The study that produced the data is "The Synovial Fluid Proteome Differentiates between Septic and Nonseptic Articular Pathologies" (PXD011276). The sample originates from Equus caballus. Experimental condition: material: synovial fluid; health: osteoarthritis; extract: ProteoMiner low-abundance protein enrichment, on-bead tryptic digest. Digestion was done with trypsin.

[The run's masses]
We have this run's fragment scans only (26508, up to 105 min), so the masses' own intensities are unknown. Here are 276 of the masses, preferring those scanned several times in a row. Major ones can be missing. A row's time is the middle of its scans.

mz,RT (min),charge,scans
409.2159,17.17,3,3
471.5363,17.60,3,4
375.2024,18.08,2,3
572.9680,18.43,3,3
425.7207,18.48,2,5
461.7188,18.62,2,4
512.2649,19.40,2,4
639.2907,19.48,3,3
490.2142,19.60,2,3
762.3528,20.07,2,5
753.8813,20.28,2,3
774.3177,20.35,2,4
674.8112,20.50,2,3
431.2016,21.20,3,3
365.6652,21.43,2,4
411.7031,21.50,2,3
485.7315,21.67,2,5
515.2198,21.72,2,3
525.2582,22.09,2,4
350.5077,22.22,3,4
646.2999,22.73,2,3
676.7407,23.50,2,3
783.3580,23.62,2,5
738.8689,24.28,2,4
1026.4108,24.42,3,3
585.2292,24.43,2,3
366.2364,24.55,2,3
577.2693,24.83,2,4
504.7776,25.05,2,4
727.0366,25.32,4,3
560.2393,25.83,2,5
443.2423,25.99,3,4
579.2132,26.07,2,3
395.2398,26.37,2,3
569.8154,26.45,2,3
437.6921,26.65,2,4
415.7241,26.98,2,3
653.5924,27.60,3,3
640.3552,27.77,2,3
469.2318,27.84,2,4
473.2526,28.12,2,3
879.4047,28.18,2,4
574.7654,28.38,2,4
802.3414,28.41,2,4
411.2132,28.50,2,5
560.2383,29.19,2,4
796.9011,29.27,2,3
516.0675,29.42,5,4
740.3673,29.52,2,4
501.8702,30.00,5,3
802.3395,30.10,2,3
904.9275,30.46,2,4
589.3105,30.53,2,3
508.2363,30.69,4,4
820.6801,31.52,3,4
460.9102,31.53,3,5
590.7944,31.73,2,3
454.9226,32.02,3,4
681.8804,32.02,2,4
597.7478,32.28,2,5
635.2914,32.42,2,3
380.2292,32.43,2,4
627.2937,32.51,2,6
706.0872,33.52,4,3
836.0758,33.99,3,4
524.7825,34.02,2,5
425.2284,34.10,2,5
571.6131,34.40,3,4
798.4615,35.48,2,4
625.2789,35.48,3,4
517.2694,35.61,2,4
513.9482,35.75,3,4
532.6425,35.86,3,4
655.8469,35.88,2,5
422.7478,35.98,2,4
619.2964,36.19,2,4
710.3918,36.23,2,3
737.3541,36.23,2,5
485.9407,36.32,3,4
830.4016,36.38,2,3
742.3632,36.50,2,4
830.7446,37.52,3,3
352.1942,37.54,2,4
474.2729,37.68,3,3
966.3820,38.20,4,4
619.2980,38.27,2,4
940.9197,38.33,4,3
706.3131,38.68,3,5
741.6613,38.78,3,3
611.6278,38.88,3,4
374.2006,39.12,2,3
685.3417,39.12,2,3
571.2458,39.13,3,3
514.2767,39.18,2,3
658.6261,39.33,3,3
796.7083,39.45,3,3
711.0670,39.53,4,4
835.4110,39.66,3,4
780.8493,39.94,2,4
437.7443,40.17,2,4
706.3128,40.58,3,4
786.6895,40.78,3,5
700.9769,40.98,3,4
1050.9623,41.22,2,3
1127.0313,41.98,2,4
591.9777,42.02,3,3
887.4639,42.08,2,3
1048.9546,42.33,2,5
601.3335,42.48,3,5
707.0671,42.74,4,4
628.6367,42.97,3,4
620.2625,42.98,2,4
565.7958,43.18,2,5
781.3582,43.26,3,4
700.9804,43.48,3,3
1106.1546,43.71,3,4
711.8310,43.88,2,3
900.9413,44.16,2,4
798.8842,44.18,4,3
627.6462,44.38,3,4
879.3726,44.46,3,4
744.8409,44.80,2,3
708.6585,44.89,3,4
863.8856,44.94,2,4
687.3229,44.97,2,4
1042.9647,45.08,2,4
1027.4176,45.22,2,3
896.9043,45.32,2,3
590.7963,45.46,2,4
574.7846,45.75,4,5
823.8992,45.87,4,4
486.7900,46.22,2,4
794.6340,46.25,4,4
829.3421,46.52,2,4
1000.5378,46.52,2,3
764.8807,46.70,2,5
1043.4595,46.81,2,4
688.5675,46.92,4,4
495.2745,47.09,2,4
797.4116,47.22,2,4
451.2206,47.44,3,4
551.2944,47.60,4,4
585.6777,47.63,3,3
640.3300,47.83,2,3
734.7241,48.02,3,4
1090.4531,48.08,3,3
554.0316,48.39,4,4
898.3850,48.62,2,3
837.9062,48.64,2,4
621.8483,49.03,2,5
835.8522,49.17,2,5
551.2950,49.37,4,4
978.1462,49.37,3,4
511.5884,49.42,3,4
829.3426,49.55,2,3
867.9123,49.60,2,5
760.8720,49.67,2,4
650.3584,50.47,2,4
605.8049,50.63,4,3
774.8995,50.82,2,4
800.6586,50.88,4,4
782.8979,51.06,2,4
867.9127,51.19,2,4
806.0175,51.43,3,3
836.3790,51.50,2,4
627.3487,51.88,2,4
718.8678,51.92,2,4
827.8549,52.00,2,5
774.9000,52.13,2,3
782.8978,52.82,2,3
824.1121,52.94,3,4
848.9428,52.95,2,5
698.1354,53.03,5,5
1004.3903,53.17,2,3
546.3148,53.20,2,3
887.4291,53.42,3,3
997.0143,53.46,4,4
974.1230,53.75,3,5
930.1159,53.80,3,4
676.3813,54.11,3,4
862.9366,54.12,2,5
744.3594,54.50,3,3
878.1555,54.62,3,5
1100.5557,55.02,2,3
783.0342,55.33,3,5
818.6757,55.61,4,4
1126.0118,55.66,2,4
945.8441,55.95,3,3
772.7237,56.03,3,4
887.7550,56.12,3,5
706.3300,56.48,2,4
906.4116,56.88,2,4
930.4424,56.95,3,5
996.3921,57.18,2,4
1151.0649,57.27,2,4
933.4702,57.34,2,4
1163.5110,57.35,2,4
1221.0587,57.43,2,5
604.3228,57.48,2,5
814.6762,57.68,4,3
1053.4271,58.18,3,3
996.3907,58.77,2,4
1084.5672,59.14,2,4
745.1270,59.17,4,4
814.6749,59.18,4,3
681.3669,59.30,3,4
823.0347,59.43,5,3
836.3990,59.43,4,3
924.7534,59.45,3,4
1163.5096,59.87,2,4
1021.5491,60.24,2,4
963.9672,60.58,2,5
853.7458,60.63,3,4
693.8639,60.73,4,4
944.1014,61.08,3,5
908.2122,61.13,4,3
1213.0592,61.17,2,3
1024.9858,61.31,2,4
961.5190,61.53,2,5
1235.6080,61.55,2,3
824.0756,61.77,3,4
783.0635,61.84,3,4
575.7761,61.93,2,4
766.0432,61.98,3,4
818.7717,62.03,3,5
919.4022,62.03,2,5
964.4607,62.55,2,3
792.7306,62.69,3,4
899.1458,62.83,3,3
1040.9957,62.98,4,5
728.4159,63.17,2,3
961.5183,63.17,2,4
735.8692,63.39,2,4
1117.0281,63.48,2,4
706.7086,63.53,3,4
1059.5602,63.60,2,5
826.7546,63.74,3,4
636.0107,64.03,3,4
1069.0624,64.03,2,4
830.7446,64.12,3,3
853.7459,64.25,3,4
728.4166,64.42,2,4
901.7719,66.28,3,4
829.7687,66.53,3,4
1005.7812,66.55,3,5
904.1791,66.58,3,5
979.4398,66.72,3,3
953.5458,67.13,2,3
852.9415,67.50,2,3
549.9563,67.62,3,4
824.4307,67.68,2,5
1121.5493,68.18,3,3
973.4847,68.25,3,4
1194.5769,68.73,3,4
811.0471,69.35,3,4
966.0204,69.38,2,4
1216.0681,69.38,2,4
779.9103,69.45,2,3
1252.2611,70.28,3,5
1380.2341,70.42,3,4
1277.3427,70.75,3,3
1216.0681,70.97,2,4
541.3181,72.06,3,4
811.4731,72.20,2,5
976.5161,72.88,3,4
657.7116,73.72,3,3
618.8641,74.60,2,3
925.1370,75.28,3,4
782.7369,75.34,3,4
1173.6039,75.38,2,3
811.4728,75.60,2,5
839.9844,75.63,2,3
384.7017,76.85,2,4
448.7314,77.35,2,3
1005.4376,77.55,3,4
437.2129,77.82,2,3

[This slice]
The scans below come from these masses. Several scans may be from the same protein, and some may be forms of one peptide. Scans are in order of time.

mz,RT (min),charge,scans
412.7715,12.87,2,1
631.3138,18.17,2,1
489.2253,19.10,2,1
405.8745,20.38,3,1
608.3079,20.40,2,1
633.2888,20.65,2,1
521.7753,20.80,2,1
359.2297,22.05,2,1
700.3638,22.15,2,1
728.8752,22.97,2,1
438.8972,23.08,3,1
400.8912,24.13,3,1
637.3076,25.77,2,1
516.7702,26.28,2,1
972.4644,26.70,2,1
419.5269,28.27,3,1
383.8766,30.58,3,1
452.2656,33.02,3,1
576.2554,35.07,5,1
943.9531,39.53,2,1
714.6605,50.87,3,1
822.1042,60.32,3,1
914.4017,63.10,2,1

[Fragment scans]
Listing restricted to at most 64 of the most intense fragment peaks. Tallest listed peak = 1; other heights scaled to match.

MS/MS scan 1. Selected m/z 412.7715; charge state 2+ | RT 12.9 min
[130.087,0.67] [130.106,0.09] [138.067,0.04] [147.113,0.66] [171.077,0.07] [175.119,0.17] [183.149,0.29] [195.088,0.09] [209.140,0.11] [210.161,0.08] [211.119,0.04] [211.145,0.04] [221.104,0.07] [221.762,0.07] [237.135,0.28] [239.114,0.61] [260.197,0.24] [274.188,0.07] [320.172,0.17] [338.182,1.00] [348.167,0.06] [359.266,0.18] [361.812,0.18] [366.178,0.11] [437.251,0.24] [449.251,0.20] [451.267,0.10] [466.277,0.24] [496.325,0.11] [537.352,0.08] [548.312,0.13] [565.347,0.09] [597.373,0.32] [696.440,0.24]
Peak identities:
147.113	y1 +K
260.197	y2 +L
359.266	y3 +V
496.325	y4 +H
597.373	y5 +T
696.440	y6 +V
466.277	b4
565.347	b5 +V
130.087	y1-NH3
210.161	b2-H2O
211.145	b2-NH3
449.251	b4-NH3
537.352	a5
209.140	int. HV-CO
211.119	int. TH-CO
221.104	int. TH-H2O
237.135	int. HV
239.114	int. TH
320.172	int. VTH-H2O
338.182	int. VTH
437.251	int. VTHV
451.267	int. THVL
Likeliest peptide: KVTHVLK
Confidence: 99%

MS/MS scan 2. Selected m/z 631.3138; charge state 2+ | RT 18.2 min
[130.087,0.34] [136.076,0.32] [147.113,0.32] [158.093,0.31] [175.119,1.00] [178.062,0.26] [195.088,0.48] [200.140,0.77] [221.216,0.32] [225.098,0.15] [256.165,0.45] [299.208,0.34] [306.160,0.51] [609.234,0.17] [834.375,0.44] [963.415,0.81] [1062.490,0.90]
Peak identities:
175.119	y1 +R
306.160	y2 +M
834.375	y7
963.415	y8 +E
1062.490	y9 +V
200.140	b2 +AK
299.208	b3 +V
158.093	y1-NH3
Likeliest peptide: AKVEEQAAQ(+0.98)MR
Confidence: 70%
Other candidates: AKVEEQ(+0.98)AAQMR (25%)
Localization is not certain.

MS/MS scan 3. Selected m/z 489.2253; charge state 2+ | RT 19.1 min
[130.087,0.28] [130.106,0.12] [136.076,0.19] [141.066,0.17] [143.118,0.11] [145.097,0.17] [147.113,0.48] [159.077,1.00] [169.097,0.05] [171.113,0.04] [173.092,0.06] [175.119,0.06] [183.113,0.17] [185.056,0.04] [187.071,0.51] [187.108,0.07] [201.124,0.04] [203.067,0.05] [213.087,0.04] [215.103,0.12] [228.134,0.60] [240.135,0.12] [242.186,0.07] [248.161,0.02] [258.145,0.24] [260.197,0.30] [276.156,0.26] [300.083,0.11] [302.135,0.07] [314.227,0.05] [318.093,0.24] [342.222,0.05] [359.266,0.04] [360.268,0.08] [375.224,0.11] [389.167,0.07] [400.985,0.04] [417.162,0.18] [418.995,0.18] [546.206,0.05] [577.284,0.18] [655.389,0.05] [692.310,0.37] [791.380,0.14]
Peak identities:
147.113	y1 +K
276.156	y2 +E
375.224	y3 +V
577.284	y5 +SD
692.310	y6 +D
791.380	y7 +V
187.071	b2 +DA
130.087	y1-NH3
159.077	a2
258.145	a3
143.118	int. AV-CO
171.113	int. AV
185.056	int. DS-H2O
187.108	int. VD-CO
203.067	int. DS
215.103	int. VD
300.083	int. DSD-H2O
302.135	int. VDS
318.093	int. DSD
417.162	int. VDSD
Likeliest peptide: DAVDSDVEK
Confidence: 99%

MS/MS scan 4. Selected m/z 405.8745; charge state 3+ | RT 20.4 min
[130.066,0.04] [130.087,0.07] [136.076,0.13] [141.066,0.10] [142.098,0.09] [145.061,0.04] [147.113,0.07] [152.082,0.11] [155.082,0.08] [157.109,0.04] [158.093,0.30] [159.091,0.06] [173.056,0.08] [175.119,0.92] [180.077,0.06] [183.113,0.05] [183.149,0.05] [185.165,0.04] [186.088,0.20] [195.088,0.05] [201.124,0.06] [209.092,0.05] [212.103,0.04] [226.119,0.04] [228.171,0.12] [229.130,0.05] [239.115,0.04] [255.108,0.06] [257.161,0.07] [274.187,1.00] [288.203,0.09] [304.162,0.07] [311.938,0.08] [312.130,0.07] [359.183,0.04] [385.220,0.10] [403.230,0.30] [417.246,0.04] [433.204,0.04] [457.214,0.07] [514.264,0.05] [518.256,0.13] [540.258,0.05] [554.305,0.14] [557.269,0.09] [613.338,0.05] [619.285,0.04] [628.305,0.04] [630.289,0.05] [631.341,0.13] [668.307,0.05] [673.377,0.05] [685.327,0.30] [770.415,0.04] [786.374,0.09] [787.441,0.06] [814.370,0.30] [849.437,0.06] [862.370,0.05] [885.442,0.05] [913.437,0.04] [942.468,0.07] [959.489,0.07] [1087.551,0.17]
Peak identities:
175.119	y1 +R
274.187	y2 +V
403.230	y3 +E
518.256	y4 +D
631.341	y5 +L
787.441	y6 +R
959.489	y8 +GD
1087.551	y10 +GA
186.088	b3 +GAG
157.109	y1-H2O
257.161	y2-NH3
385.220	y3-H2O
770.415	y6-NH3
885.442	y7-NH3
942.468	y8-NH3
239.115	b4-H2O
158.093	a3
145.061	int. GD-CO
173.056	int. GD
514.264	int. RLDE
Likeliest peptide: GAGAGDRLDEVR
Confidence: 99%

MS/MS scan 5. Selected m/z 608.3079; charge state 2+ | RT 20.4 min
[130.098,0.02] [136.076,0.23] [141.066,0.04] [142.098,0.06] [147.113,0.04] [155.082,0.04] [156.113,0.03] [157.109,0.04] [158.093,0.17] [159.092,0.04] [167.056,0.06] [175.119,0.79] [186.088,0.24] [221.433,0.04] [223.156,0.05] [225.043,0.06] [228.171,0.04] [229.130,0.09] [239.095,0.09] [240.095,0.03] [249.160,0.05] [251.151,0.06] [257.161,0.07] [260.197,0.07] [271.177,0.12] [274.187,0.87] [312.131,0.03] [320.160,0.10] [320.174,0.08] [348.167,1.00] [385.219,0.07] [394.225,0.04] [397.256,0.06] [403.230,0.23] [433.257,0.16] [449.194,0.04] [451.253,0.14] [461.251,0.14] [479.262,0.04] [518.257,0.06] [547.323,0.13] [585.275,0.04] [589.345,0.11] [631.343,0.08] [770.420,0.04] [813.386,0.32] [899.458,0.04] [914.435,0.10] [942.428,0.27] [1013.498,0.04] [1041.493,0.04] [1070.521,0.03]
Same neutral mass as scan 4, at another charge and at about the same time. The peaks in common include that scan's b3, y1, y2, y3, y4 and y5.
Peak identities:
175.119	y1 +R
274.187	y2 +V
403.230	y3 +E
518.257	y4 +D
631.343	y5 +L
394.225	y6++ +R
186.088	b3 +GAG
585.275	b7
813.386	b9 +LD
942.428	b10 +E
1041.493	b11 +V
157.109	y1-H2O
257.161	y2-NH3
385.219	y3-H2O
770.420	y6-NH3
1013.498	y9-NH3
1070.521	y10-NH3
158.093	a3
914.435	a10
Likeliest peptide: GAGAGDRLDEVR
Confidence: 99%

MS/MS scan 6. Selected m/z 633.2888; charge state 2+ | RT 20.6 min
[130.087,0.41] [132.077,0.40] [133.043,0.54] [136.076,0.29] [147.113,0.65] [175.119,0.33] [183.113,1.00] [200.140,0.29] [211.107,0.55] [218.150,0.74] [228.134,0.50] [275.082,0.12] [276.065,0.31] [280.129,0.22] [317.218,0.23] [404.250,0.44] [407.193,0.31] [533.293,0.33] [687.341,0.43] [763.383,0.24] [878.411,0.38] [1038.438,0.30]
Peak identities:
147.113	y1 +K
218.150	y2 +A
317.218	y3 +V
404.250	y4 +S
533.293	y5 +E
763.383	y7 +ET
878.411	y8 +D
1038.438	y9 +C(+57.02)
228.134	b2 +LN
130.087	y1-NH3
211.107	b2-NH3
200.140	a2
275.082	int. NC(+57.02)
276.065	int. C(+57.02)D
133.043	imm(C(cam))
Likeliest peptide: LNC(+57.02)DETESVAK
Confidence: 99%

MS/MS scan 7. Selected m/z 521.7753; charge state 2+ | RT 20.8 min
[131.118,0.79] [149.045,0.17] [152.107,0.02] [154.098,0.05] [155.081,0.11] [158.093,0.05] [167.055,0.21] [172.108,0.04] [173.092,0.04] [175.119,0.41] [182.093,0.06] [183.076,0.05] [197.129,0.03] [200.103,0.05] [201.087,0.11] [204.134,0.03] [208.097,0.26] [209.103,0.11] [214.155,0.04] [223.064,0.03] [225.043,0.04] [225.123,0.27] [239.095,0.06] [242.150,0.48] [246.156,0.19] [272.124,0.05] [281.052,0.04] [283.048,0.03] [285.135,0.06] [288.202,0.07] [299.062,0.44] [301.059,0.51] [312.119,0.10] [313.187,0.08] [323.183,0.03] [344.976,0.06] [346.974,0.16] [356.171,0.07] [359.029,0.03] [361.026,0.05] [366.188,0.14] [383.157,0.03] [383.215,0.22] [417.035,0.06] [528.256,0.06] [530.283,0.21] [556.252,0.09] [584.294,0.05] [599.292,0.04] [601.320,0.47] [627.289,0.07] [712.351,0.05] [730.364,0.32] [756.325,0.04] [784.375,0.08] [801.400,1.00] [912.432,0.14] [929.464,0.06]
Peak identities:
175.119	y1 +R
246.156	y2 +A
383.215	y3 +H
530.283	y4 +F
601.320	y5 +A
730.364	y6 +E
801.400	y7 +A
929.464	y8 +Q
242.150	b2 +LQ
313.187	b3 +A
158.093	y1-NH3
366.188	y3-NH3
584.294	y5-NH3
712.351	y6-H2O
784.375	y7-NH3
912.432	y8-NH3
225.123	b2-NH3
214.155	a2
172.108	int. QA-CO
173.092	int. AE-CO
183.076	int. AE-H2O
200.103	int. QA
201.087	int. AE
209.103	int. HA
272.124	int. AEA
285.135	int. FH
356.171	int. AFH
Likeliest peptide: LQAEAFHAR
Confidence: 99%

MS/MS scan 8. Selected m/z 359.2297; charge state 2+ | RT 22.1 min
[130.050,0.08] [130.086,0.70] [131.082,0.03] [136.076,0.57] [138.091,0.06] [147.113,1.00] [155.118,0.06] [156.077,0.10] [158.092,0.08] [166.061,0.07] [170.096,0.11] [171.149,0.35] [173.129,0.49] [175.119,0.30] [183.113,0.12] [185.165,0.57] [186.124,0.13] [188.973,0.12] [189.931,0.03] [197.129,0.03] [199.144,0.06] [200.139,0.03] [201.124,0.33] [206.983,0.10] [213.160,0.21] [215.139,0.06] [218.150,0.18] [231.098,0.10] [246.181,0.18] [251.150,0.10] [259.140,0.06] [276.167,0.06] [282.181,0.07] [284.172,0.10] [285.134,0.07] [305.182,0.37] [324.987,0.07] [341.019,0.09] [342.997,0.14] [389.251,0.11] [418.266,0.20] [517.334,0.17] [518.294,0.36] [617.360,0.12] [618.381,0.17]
Peak identities:
147.113	y1 +K
218.150	y2 +A
305.182	y3 +S
418.266	y4 +L
517.334	y5 +V
618.381	y6 +T
201.124	b2 +VT
130.086	y1-NH3
200.139	y2-H2O
183.113	b2-H2O
282.181	b3-H2O
173.129	a2
185.165	int. VL-CO
213.160	int. VL
Likeliest peptide: VTVLSAK
Confidence: 99%

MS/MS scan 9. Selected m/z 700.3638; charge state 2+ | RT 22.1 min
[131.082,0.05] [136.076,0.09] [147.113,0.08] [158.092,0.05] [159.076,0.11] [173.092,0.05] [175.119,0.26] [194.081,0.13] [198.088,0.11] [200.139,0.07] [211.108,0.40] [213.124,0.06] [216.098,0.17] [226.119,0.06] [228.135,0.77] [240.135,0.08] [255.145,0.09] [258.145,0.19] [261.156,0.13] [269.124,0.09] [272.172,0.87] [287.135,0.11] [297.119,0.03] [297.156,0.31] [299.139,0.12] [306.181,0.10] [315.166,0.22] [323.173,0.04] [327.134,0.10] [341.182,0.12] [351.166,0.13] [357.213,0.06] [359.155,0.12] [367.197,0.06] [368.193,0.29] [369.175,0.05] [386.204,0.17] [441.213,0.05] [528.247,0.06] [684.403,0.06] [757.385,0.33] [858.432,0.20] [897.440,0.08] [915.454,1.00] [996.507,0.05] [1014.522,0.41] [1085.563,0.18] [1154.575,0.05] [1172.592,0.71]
Peak identities:
175.119	y1 +R
272.172	y2 +P
757.385	y7
858.432	y8 +T
915.454	y9 +G
1014.522	y10 +V
1085.563	y11 +A
1172.592	y12 +S
228.135	b2 +VQ
315.166	b3 +S
386.204	b4 +A
158.092	y1-NH3
255.145	y2-NH3
897.440	y9-H2O
996.507	y10-H2O
1154.575	y12-H2O
211.108	b2-NH3
297.156	b3-H2O
368.193	b4-H2O
369.175	b4-NH3
200.139	a2
131.082	int. SA-CO
159.076	int. SA
198.088	int. QS-H2O
216.098	int. QS
240.135	int. SAV-H2O
258.145	int. SAV
269.124	int. QSA-H2O
287.135	int. QSA
Likeliest peptide: VQSAVGTGPTTEPR
Confidence: 99%

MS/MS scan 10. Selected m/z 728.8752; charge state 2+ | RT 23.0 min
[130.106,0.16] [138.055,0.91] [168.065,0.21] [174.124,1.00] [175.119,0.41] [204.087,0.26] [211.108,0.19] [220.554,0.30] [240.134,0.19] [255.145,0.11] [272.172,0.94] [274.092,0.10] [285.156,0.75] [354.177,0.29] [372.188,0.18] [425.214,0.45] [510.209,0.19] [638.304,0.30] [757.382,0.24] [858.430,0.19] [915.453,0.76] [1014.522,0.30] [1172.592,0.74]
Against scan 9, the neutral mass is about 57.02 Da heavier. Recurring here: that scan's y1, y2, y8, y9, y10 and y12. Shifted by that mass: scan 9's b2 to 285.156, b3 to 372.188.
Peak identities:
175.119	y1 +R
272.172	y2 +P
858.430	y8
915.453	y9 +G
1014.522	y10 +V
1172.592	y12 +SA
285.156	b2 +(+57.02)-VQ
372.188	b3 +S
757.382	b8
255.145	y2-NH3
354.177	b3-H2O
425.214	b4-H2O
Likeliest peptide: (+57.02)-VQSAVGTGPTTEPR
Confidence: 70%
Other candidates: anything else (30%)

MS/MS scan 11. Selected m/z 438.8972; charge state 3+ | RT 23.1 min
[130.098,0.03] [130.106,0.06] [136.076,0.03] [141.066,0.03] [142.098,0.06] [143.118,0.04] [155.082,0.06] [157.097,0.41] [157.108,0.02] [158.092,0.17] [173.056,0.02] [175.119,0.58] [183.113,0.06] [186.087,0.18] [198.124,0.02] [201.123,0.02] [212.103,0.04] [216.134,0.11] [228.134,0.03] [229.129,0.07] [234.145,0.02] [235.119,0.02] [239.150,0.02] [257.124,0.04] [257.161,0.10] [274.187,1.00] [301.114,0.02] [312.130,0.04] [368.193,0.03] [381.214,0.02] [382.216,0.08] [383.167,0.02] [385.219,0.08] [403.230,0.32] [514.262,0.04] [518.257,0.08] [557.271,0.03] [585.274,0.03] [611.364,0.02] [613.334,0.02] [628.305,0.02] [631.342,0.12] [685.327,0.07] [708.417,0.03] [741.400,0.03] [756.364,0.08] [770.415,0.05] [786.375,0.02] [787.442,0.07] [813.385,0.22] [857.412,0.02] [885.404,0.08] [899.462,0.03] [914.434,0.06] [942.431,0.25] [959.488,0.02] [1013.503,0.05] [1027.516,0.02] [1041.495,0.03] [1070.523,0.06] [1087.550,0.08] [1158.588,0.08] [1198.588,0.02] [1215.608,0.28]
Against scan 4, the neutral mass is about 99.07 Da heavier. Recurring here: that scan's y1, y2, y3, y4, y5, y6, y8 and y10.
Peak identities:
175.119	y1 +R
274.187	y2 +V
403.230	y3 +E
518.257	y4 +D
631.342	y5 +L
787.442	y6 +R
959.488	y8 +GD
1087.550	y10 +GA
1158.588	y11 +A
1215.608	y12 +G
157.097	b2 +VG
228.134	b3 +A
1041.495	b11
157.108	y1-H2O
158.092	y1-NH3
257.161	y2-NH3
385.219	y3-H2O
613.334	y5-H2O
770.415	y6-NH3
1013.503	y9-NH3
1070.523	y10-NH3
1198.588	y12-NH3
173.056	int. GD
186.087	int. GAG
257.124	int. GAGA
301.114	int. GAGD
514.262	int. RLDE
Likeliest peptide: VGAGAGDRLDEVR
Confidence: 99%

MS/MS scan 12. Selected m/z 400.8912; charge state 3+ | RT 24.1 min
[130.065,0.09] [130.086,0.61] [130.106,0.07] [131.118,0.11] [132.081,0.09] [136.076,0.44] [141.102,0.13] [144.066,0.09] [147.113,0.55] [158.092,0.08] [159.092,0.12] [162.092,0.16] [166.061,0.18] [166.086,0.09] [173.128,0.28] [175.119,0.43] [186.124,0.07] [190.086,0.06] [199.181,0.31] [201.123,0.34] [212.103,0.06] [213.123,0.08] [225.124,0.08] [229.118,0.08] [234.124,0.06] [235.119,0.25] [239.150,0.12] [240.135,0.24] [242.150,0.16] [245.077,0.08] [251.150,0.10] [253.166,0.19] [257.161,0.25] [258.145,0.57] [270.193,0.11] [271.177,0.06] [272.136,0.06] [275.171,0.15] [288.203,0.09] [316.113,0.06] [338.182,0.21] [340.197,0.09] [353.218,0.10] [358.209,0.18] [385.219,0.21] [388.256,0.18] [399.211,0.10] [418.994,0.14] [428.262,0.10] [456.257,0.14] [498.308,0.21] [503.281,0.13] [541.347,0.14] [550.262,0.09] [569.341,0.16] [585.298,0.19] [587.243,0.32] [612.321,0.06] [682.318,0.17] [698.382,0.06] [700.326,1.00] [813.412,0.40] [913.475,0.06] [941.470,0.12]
Peak identities:
147.113	y1 +K
275.171	y2 +Q
388.256	y3 +L
503.281	y4 +D
498.308	b4
569.341	b5 +A
698.382	b6 +E
813.412	b7 +D
130.086	y1-NH3
257.161	y2-H2O
258.145	y2-NH3
199.181	a2
541.347	a5
316.113	int. DAE
385.219	int. LRD
456.257	int. LRDA
Likeliest peptide: LLRDAEDLQK
Confidence: 98%

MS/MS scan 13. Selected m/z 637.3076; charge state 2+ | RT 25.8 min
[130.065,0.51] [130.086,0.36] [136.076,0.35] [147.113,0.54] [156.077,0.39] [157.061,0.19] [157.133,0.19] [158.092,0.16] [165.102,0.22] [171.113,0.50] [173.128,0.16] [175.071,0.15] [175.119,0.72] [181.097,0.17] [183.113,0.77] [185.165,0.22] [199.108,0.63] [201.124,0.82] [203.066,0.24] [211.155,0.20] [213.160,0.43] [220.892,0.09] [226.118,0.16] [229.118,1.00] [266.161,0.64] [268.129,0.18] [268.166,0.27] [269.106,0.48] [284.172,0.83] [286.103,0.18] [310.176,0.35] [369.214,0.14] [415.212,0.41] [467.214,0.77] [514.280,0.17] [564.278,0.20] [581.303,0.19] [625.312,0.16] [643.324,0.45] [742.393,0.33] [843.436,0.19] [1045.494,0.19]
Peak identities:
147.113	y1 +K
284.172	y2 +H
415.212	y3 +M
514.280	y4 +V
643.324	y5 +E
742.393	y6 +V
843.436	y7 +T
1045.494	y9 +SD
229.118	b2 +LD
130.086	y1-NH3
266.161	y2-H2O
625.312	y5-H2O
201.124	a2
Likeliest peptide: LDSDTVEVMHK
Confidence: 99%

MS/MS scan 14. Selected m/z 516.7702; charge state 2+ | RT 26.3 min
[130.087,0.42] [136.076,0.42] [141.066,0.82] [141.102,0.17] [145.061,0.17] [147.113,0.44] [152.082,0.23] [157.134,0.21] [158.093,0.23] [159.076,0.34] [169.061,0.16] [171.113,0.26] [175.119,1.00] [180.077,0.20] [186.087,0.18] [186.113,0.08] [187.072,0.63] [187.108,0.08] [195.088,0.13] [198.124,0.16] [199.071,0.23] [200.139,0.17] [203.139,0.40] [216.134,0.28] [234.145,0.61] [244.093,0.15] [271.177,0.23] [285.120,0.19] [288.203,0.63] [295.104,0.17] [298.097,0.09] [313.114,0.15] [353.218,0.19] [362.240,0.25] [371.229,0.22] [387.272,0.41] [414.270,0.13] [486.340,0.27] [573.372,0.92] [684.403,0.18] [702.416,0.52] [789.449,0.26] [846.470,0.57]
Peak identities:
175.119	y1 +R
288.203	y2 +L
387.272	y3 +V
486.340	y4 +V
573.372	y5 +S
702.416	y6 +E
789.449	y7 +S
846.470	y8 +G
187.072	b2 +AD
244.093	b3 +G
158.093	y1-NH3
271.177	y2-NH3
684.403	y6-H2O
169.061	b2-H2O
313.114	b4-H2O
159.076	a2
145.061	int. GS
187.108	int. SV
Likeliest peptide: ADGSESVVLR
Confidence: 99%

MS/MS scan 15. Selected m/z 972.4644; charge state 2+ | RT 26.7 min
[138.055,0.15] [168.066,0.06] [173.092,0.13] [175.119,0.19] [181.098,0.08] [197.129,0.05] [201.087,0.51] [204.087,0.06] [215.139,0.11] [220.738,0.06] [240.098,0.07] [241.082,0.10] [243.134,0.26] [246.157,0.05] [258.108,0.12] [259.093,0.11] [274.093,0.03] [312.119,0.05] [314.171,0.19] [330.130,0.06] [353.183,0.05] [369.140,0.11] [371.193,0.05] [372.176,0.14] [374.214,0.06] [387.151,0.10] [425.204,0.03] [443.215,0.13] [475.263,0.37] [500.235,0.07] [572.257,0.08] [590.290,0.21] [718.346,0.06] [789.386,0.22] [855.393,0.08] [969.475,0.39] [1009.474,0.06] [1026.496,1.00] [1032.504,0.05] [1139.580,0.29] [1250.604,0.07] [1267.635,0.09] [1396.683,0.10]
Peak identities: no assignments
Likeliest peptide: none found

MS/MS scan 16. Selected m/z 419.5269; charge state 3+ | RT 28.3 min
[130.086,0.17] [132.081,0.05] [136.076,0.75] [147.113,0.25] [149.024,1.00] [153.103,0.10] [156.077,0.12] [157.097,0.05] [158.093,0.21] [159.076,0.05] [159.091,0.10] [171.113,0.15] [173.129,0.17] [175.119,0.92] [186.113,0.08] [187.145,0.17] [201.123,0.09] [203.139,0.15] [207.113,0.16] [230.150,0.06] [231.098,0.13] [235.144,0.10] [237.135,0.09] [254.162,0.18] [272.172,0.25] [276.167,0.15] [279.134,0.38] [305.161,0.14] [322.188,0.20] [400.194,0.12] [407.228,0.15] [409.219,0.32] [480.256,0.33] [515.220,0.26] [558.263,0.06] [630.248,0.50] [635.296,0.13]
Peak identities:
175.119	y1 +R
322.188	y2 +F
409.219	y3 +S
480.256	y4 +A
400.194	b3 +REN
515.220	b4 +D
630.248	b5 +D
158.093	y1-NH3
305.161	y2-NH3
Likeliest peptide: RENDDFASFR
Confidence: 99%

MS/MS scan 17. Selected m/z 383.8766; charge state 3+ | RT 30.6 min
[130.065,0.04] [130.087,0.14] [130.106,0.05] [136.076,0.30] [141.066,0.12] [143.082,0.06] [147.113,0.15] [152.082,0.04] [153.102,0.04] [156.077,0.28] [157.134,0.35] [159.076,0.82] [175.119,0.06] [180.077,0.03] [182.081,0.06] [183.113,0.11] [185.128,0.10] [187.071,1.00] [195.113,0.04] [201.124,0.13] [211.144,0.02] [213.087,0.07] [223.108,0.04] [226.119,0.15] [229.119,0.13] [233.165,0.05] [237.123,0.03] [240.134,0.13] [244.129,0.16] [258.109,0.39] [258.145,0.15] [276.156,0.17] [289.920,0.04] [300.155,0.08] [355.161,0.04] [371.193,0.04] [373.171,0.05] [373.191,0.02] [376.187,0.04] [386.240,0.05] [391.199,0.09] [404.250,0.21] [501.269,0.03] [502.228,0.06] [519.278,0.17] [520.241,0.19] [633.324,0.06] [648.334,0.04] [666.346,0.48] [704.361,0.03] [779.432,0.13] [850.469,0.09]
Peak identities:
147.113	y1 +K
276.156	y2 +E
404.250	y3 +K
519.278	y4 +D
666.346	y5 +F
779.432	y6 +I
850.469	y7 +A
229.119	b2 +ID
300.155	b3 +A
371.193	b4 +A
130.087	y1-NH3
258.145	y2-H2O
386.240	y3-H2O
501.269	y4-H2O
648.334	y5-H2O
201.124	a2
258.109	int. DAA
355.161	int. DKE-H2O
373.171	int. DKE
376.187	int. IFD
391.199	int. FDK
520.241	int. FDKE
Likeliest peptide: IDAAIFDKEK
Confidence: 99%

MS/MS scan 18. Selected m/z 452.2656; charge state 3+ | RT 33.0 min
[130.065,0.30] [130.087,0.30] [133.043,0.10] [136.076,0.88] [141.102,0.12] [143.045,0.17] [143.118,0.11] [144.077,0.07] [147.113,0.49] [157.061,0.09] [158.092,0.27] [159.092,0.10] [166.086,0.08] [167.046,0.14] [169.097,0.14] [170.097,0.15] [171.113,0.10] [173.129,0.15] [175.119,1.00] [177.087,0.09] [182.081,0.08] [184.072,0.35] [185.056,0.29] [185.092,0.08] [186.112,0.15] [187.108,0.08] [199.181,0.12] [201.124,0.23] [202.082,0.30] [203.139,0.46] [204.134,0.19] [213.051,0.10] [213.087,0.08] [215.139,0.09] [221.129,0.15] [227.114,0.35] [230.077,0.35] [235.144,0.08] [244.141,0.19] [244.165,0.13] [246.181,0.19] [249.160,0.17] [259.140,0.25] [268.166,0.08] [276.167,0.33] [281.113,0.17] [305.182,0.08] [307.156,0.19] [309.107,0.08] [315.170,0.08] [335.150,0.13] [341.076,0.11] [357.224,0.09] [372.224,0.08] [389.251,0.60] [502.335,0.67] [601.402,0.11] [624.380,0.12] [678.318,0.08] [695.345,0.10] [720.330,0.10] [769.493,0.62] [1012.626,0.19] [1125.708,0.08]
Peak identities:
175.119	y1 +R
276.167	y2 +T
389.251	y3 +L
502.335	y4 +L
601.402	y5 +V
769.493	y7 +PA
1012.626	y9 +SR
1125.708	y10 +I
230.077	b2 +ND
158.092	y1-NH3
259.140	y2-NH3
372.224	y3-NH3
213.051	b2-NH3
202.082	a2
315.170	a3
268.166	int. PAV
357.224	int. ISR
Likeliest peptide: NDISRPAVLLTR
Confidence: 99%

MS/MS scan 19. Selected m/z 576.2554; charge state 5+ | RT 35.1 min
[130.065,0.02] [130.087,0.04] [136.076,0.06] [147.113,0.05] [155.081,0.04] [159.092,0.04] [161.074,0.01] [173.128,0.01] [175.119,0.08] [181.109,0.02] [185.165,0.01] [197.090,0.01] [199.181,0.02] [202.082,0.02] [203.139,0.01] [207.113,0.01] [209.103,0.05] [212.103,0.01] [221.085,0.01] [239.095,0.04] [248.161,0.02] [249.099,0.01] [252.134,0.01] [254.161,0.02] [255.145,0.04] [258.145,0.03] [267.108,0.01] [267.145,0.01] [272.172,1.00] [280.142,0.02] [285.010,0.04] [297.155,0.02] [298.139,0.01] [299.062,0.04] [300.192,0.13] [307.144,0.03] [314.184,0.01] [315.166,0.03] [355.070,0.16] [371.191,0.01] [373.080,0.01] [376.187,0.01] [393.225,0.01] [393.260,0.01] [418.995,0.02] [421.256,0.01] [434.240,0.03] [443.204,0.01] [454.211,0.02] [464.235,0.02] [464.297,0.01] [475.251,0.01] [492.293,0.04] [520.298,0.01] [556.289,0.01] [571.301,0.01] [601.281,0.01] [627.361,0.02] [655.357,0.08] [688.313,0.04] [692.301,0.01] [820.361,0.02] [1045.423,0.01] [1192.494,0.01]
Peak identities:
147.113	y1 +K
248.161	y2 +T
434.240	y3 +W
571.301	y4 +H
1045.423	y8
1192.494	y9 +F
421.256	b4
492.293	b5 +A
655.357	b6 +Y
688.313	b20+++
130.087	y1-NH3
185.165	a2
393.260	a4
464.297	a5
627.361	a6
136.076	imm(Y)
159.092	imm(W)
Likeliest peptide: VLAHAYPPGPGMNGDAHFDDDEHWTK
Confidence: 90%

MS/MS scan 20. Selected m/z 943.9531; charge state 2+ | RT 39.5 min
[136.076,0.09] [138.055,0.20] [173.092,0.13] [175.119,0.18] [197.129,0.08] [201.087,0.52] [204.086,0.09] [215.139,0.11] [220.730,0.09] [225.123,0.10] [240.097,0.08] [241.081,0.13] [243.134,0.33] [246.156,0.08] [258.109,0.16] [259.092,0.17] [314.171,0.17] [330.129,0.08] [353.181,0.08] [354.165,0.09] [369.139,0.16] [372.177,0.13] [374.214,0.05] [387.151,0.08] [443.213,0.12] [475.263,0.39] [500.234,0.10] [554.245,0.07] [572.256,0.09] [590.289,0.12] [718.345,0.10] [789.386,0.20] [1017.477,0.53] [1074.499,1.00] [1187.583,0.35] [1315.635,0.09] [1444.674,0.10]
Peak identities:
175.119	y1 +R
246.156	y2 +A
374.214	y3 +Q
475.263	y4 +T
590.289	y5 +D
718.345	y6 +Q
789.386	y7 +A
1017.477	y9 +PM
1074.499	y10 +G
1187.583	y11 +L
1315.635	y12 +Q
1444.674	y13 +E
201.087	b2 +AE
314.171	b3 +L
443.213	b4 +E
572.256	b5 +E
500.234	y9-H2O++
554.245	b5-H2O
173.092	a2
215.139	int. EL-CO
225.123	int. EL-H2O
240.097	int. EQ-H2O
241.081	int. EE-H2O
243.134	int. EL
258.109	int. EQ
259.092	int. EE
354.165	int. ELE-H2O
369.139	int. EEQ-H2O
372.177	int. ELE
387.151	int. EEQ
Likeliest peptide: AELEEQLGPMAQDTQAR
Confidence: 99%

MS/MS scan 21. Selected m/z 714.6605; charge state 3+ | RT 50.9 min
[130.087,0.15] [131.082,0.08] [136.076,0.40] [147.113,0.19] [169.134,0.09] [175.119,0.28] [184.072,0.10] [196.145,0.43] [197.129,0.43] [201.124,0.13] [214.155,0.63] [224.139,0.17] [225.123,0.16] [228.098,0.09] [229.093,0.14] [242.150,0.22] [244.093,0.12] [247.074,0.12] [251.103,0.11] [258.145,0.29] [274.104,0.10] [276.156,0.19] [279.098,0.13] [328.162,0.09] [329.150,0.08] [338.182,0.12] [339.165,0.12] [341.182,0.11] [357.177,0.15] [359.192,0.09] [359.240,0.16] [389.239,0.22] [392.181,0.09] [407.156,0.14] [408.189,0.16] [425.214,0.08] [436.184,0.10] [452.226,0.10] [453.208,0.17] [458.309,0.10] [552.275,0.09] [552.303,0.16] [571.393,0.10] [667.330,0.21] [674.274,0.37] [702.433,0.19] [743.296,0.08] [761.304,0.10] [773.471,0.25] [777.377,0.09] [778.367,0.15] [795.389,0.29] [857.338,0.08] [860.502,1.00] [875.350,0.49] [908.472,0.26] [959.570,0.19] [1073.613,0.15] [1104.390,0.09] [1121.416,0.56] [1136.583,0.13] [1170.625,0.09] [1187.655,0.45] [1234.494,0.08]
Peak identities:
147.113	y1 +K
276.156	y2 +E
389.239	y3 +L
552.303	y4 +Y
667.330	y5 +D
795.389	y6 +Q
908.472	y7 +L
1136.583	y9 +DL
674.274	b6
761.304	b7 +S
875.350	b8 +N
1121.416	b10 +MD
1234.494	b11 +L
130.087	y1-NH3
258.145	y2-H2O
777.377	y6-H2O
778.367	y6-NH3
743.296	b7-H2O
857.338	b8-H2O
1104.390	b10-NH3
131.082	a2
357.177	int. LQD
392.181	int. DYL
407.156	int. QDY
136.076	imm(Y)
Likeliest peptide: SARDEDSNMDLLQDYLEK
Confidence: 99%

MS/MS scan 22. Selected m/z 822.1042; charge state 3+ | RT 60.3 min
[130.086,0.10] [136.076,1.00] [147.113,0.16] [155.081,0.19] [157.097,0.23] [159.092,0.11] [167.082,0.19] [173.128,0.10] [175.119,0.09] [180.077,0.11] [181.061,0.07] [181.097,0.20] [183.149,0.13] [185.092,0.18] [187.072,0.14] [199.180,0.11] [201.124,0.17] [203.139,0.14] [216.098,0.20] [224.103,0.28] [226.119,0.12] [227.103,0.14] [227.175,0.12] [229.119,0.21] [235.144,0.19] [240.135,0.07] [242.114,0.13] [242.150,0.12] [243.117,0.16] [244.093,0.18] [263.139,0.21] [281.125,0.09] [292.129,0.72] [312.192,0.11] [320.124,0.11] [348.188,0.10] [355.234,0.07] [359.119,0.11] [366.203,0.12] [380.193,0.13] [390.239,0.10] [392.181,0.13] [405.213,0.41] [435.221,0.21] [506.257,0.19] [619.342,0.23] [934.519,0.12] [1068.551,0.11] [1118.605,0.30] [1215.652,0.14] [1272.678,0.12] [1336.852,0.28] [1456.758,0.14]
Peak identities:
147.113	y1 +K
348.188	y3 +SN
435.221	y4 +S
506.257	y5 +A
619.342	y6 +L
934.519	y9 +TTI
1118.605	y11 +PS
1215.652	y12 +P
1272.678	y13 +G
1456.758	y15 +PS
292.129	b2 +YQ
405.213	b3 +L
130.086	y1-NH3
155.081	int. GP
157.097	int. PS-CO
167.082	int. PS-H2O
185.092	int. PS
199.180	int. LL-CO
201.124	int. VE-CO
224.103	int. PSG-H2O
227.175	int. LL
229.119	int. VE
235.144	int. YV-CO
242.114	int. PSG
242.150	int. QL
263.139	int. YV
355.234	int. QLL
390.239	int. LLY
392.181	int. YVE
136.076	imm(Y)
Likeliest peptide: YQLLYVEVPSGPPSTTILASSNK
Confidence: 99%

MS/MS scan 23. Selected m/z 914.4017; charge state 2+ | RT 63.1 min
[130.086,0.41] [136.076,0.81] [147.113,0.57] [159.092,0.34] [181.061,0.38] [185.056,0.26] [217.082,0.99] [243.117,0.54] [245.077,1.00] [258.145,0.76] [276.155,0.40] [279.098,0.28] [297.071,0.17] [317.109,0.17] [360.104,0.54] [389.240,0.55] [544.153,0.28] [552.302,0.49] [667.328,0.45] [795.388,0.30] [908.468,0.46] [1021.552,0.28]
Relative to scan 21, the neutral mass is about 314.17 Da lighter. The peaks in common include scan 21's y1, y2, y3, y4, y5, y6 and y7. Shifted by that mass: scan 21's b6 to 360.104 (b3 here).
Peak identities:
147.113	y1 +K
276.155	y2 +E
389.240	y3 +L
552.302	y4 +Y
667.328	y5 +D
795.388	y6 +Q
908.468	y7 +L
1021.552	y8 +L
245.077	b2 +DE
360.104	b3 +D
130.086	y1-NH3
258.145	y2-H2O
544.153	b5-NH3
217.082	a2
279.098	int. DY
317.109	int. DSN
136.076	imm(Y)
Likeliest peptide: DEDSNMDLLQDYLEK
Confidence: 99%

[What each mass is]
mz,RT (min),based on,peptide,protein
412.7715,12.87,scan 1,KVTHVLK,MMP3
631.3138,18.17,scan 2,AKVEEQAAQ(+0.98)MR (site uncertain),APOE
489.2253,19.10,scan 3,DAVDSDVEK,MMP3
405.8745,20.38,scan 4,GAGAGDRLDEVR,APOE
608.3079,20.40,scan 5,GAGAGDRLDEVR,APOE
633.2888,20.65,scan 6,LNC(+57.02)DETESVAK,hrg
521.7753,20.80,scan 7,LQAEAFHAR,APOE
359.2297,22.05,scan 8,VTVLSAK,PDGFRL
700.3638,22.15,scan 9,VQSAVGTGPTTEPR,APOE
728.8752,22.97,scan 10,(+57.02)-VQSAVGTGPTTEPR (uncertain),"APOE, if the peptide is right"
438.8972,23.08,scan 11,VGAGAGDRLDEVR,APOE
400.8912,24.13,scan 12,LLRDAEDLQK,APOE
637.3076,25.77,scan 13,LDSDTVEVMHK,MMP3
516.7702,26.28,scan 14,ADGSESVVLR,LRP1
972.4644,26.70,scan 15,unknown,-
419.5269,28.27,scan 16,RENDDFASFR,hrg
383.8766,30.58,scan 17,IDAAIFDKEK,MMP3
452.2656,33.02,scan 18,NDISRPAVLLTR,SNED1
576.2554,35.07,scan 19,VLAHAYPPGPGMNGDAHFDDDEHWTK,MMP3
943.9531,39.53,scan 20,AELEEQLGPMAQDTQAR,APOE
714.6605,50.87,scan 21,SARDEDSNMDLLQDYLEK,MMP3
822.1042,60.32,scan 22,YQLLYVEVPSGPPSTTILASSNK,PDGFRL
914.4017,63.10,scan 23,DEDSNMDLLQDYLEK,MMP3

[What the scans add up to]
- Scans 1, 3, 13, 17, 19, 21 and 23: 7 peptides of Stromelysin-1 (MMP3, Q28397). These scans cover residues 23-40, 79-89, 128-136, 180-205, 388-397 and 464-470 of its 477 residues.
- Scans 2, 4, 5, 7, 9, 11, 12 and 20: 7 peptides of Apolipoprotein E (APOE, F6VBP9). These scans cover residues 91-107, 163-172, 232-264 and 287-300 of its 303 residues. Scan 10 may belong here too.
- Scans 6 and 16: 2 peptides of Histidine-rich glycoprotein (hrg, A0A915VF08). These scans cover residues 25-35 and 170-179 of its 509 residues.
- Scans 8 and 22: 2 peptides of Platelet-derived growth factor receptor-like protein (PDGFRL, F6WLV4). These scans cover residues 198-204 and 260-282 of its 375 residues.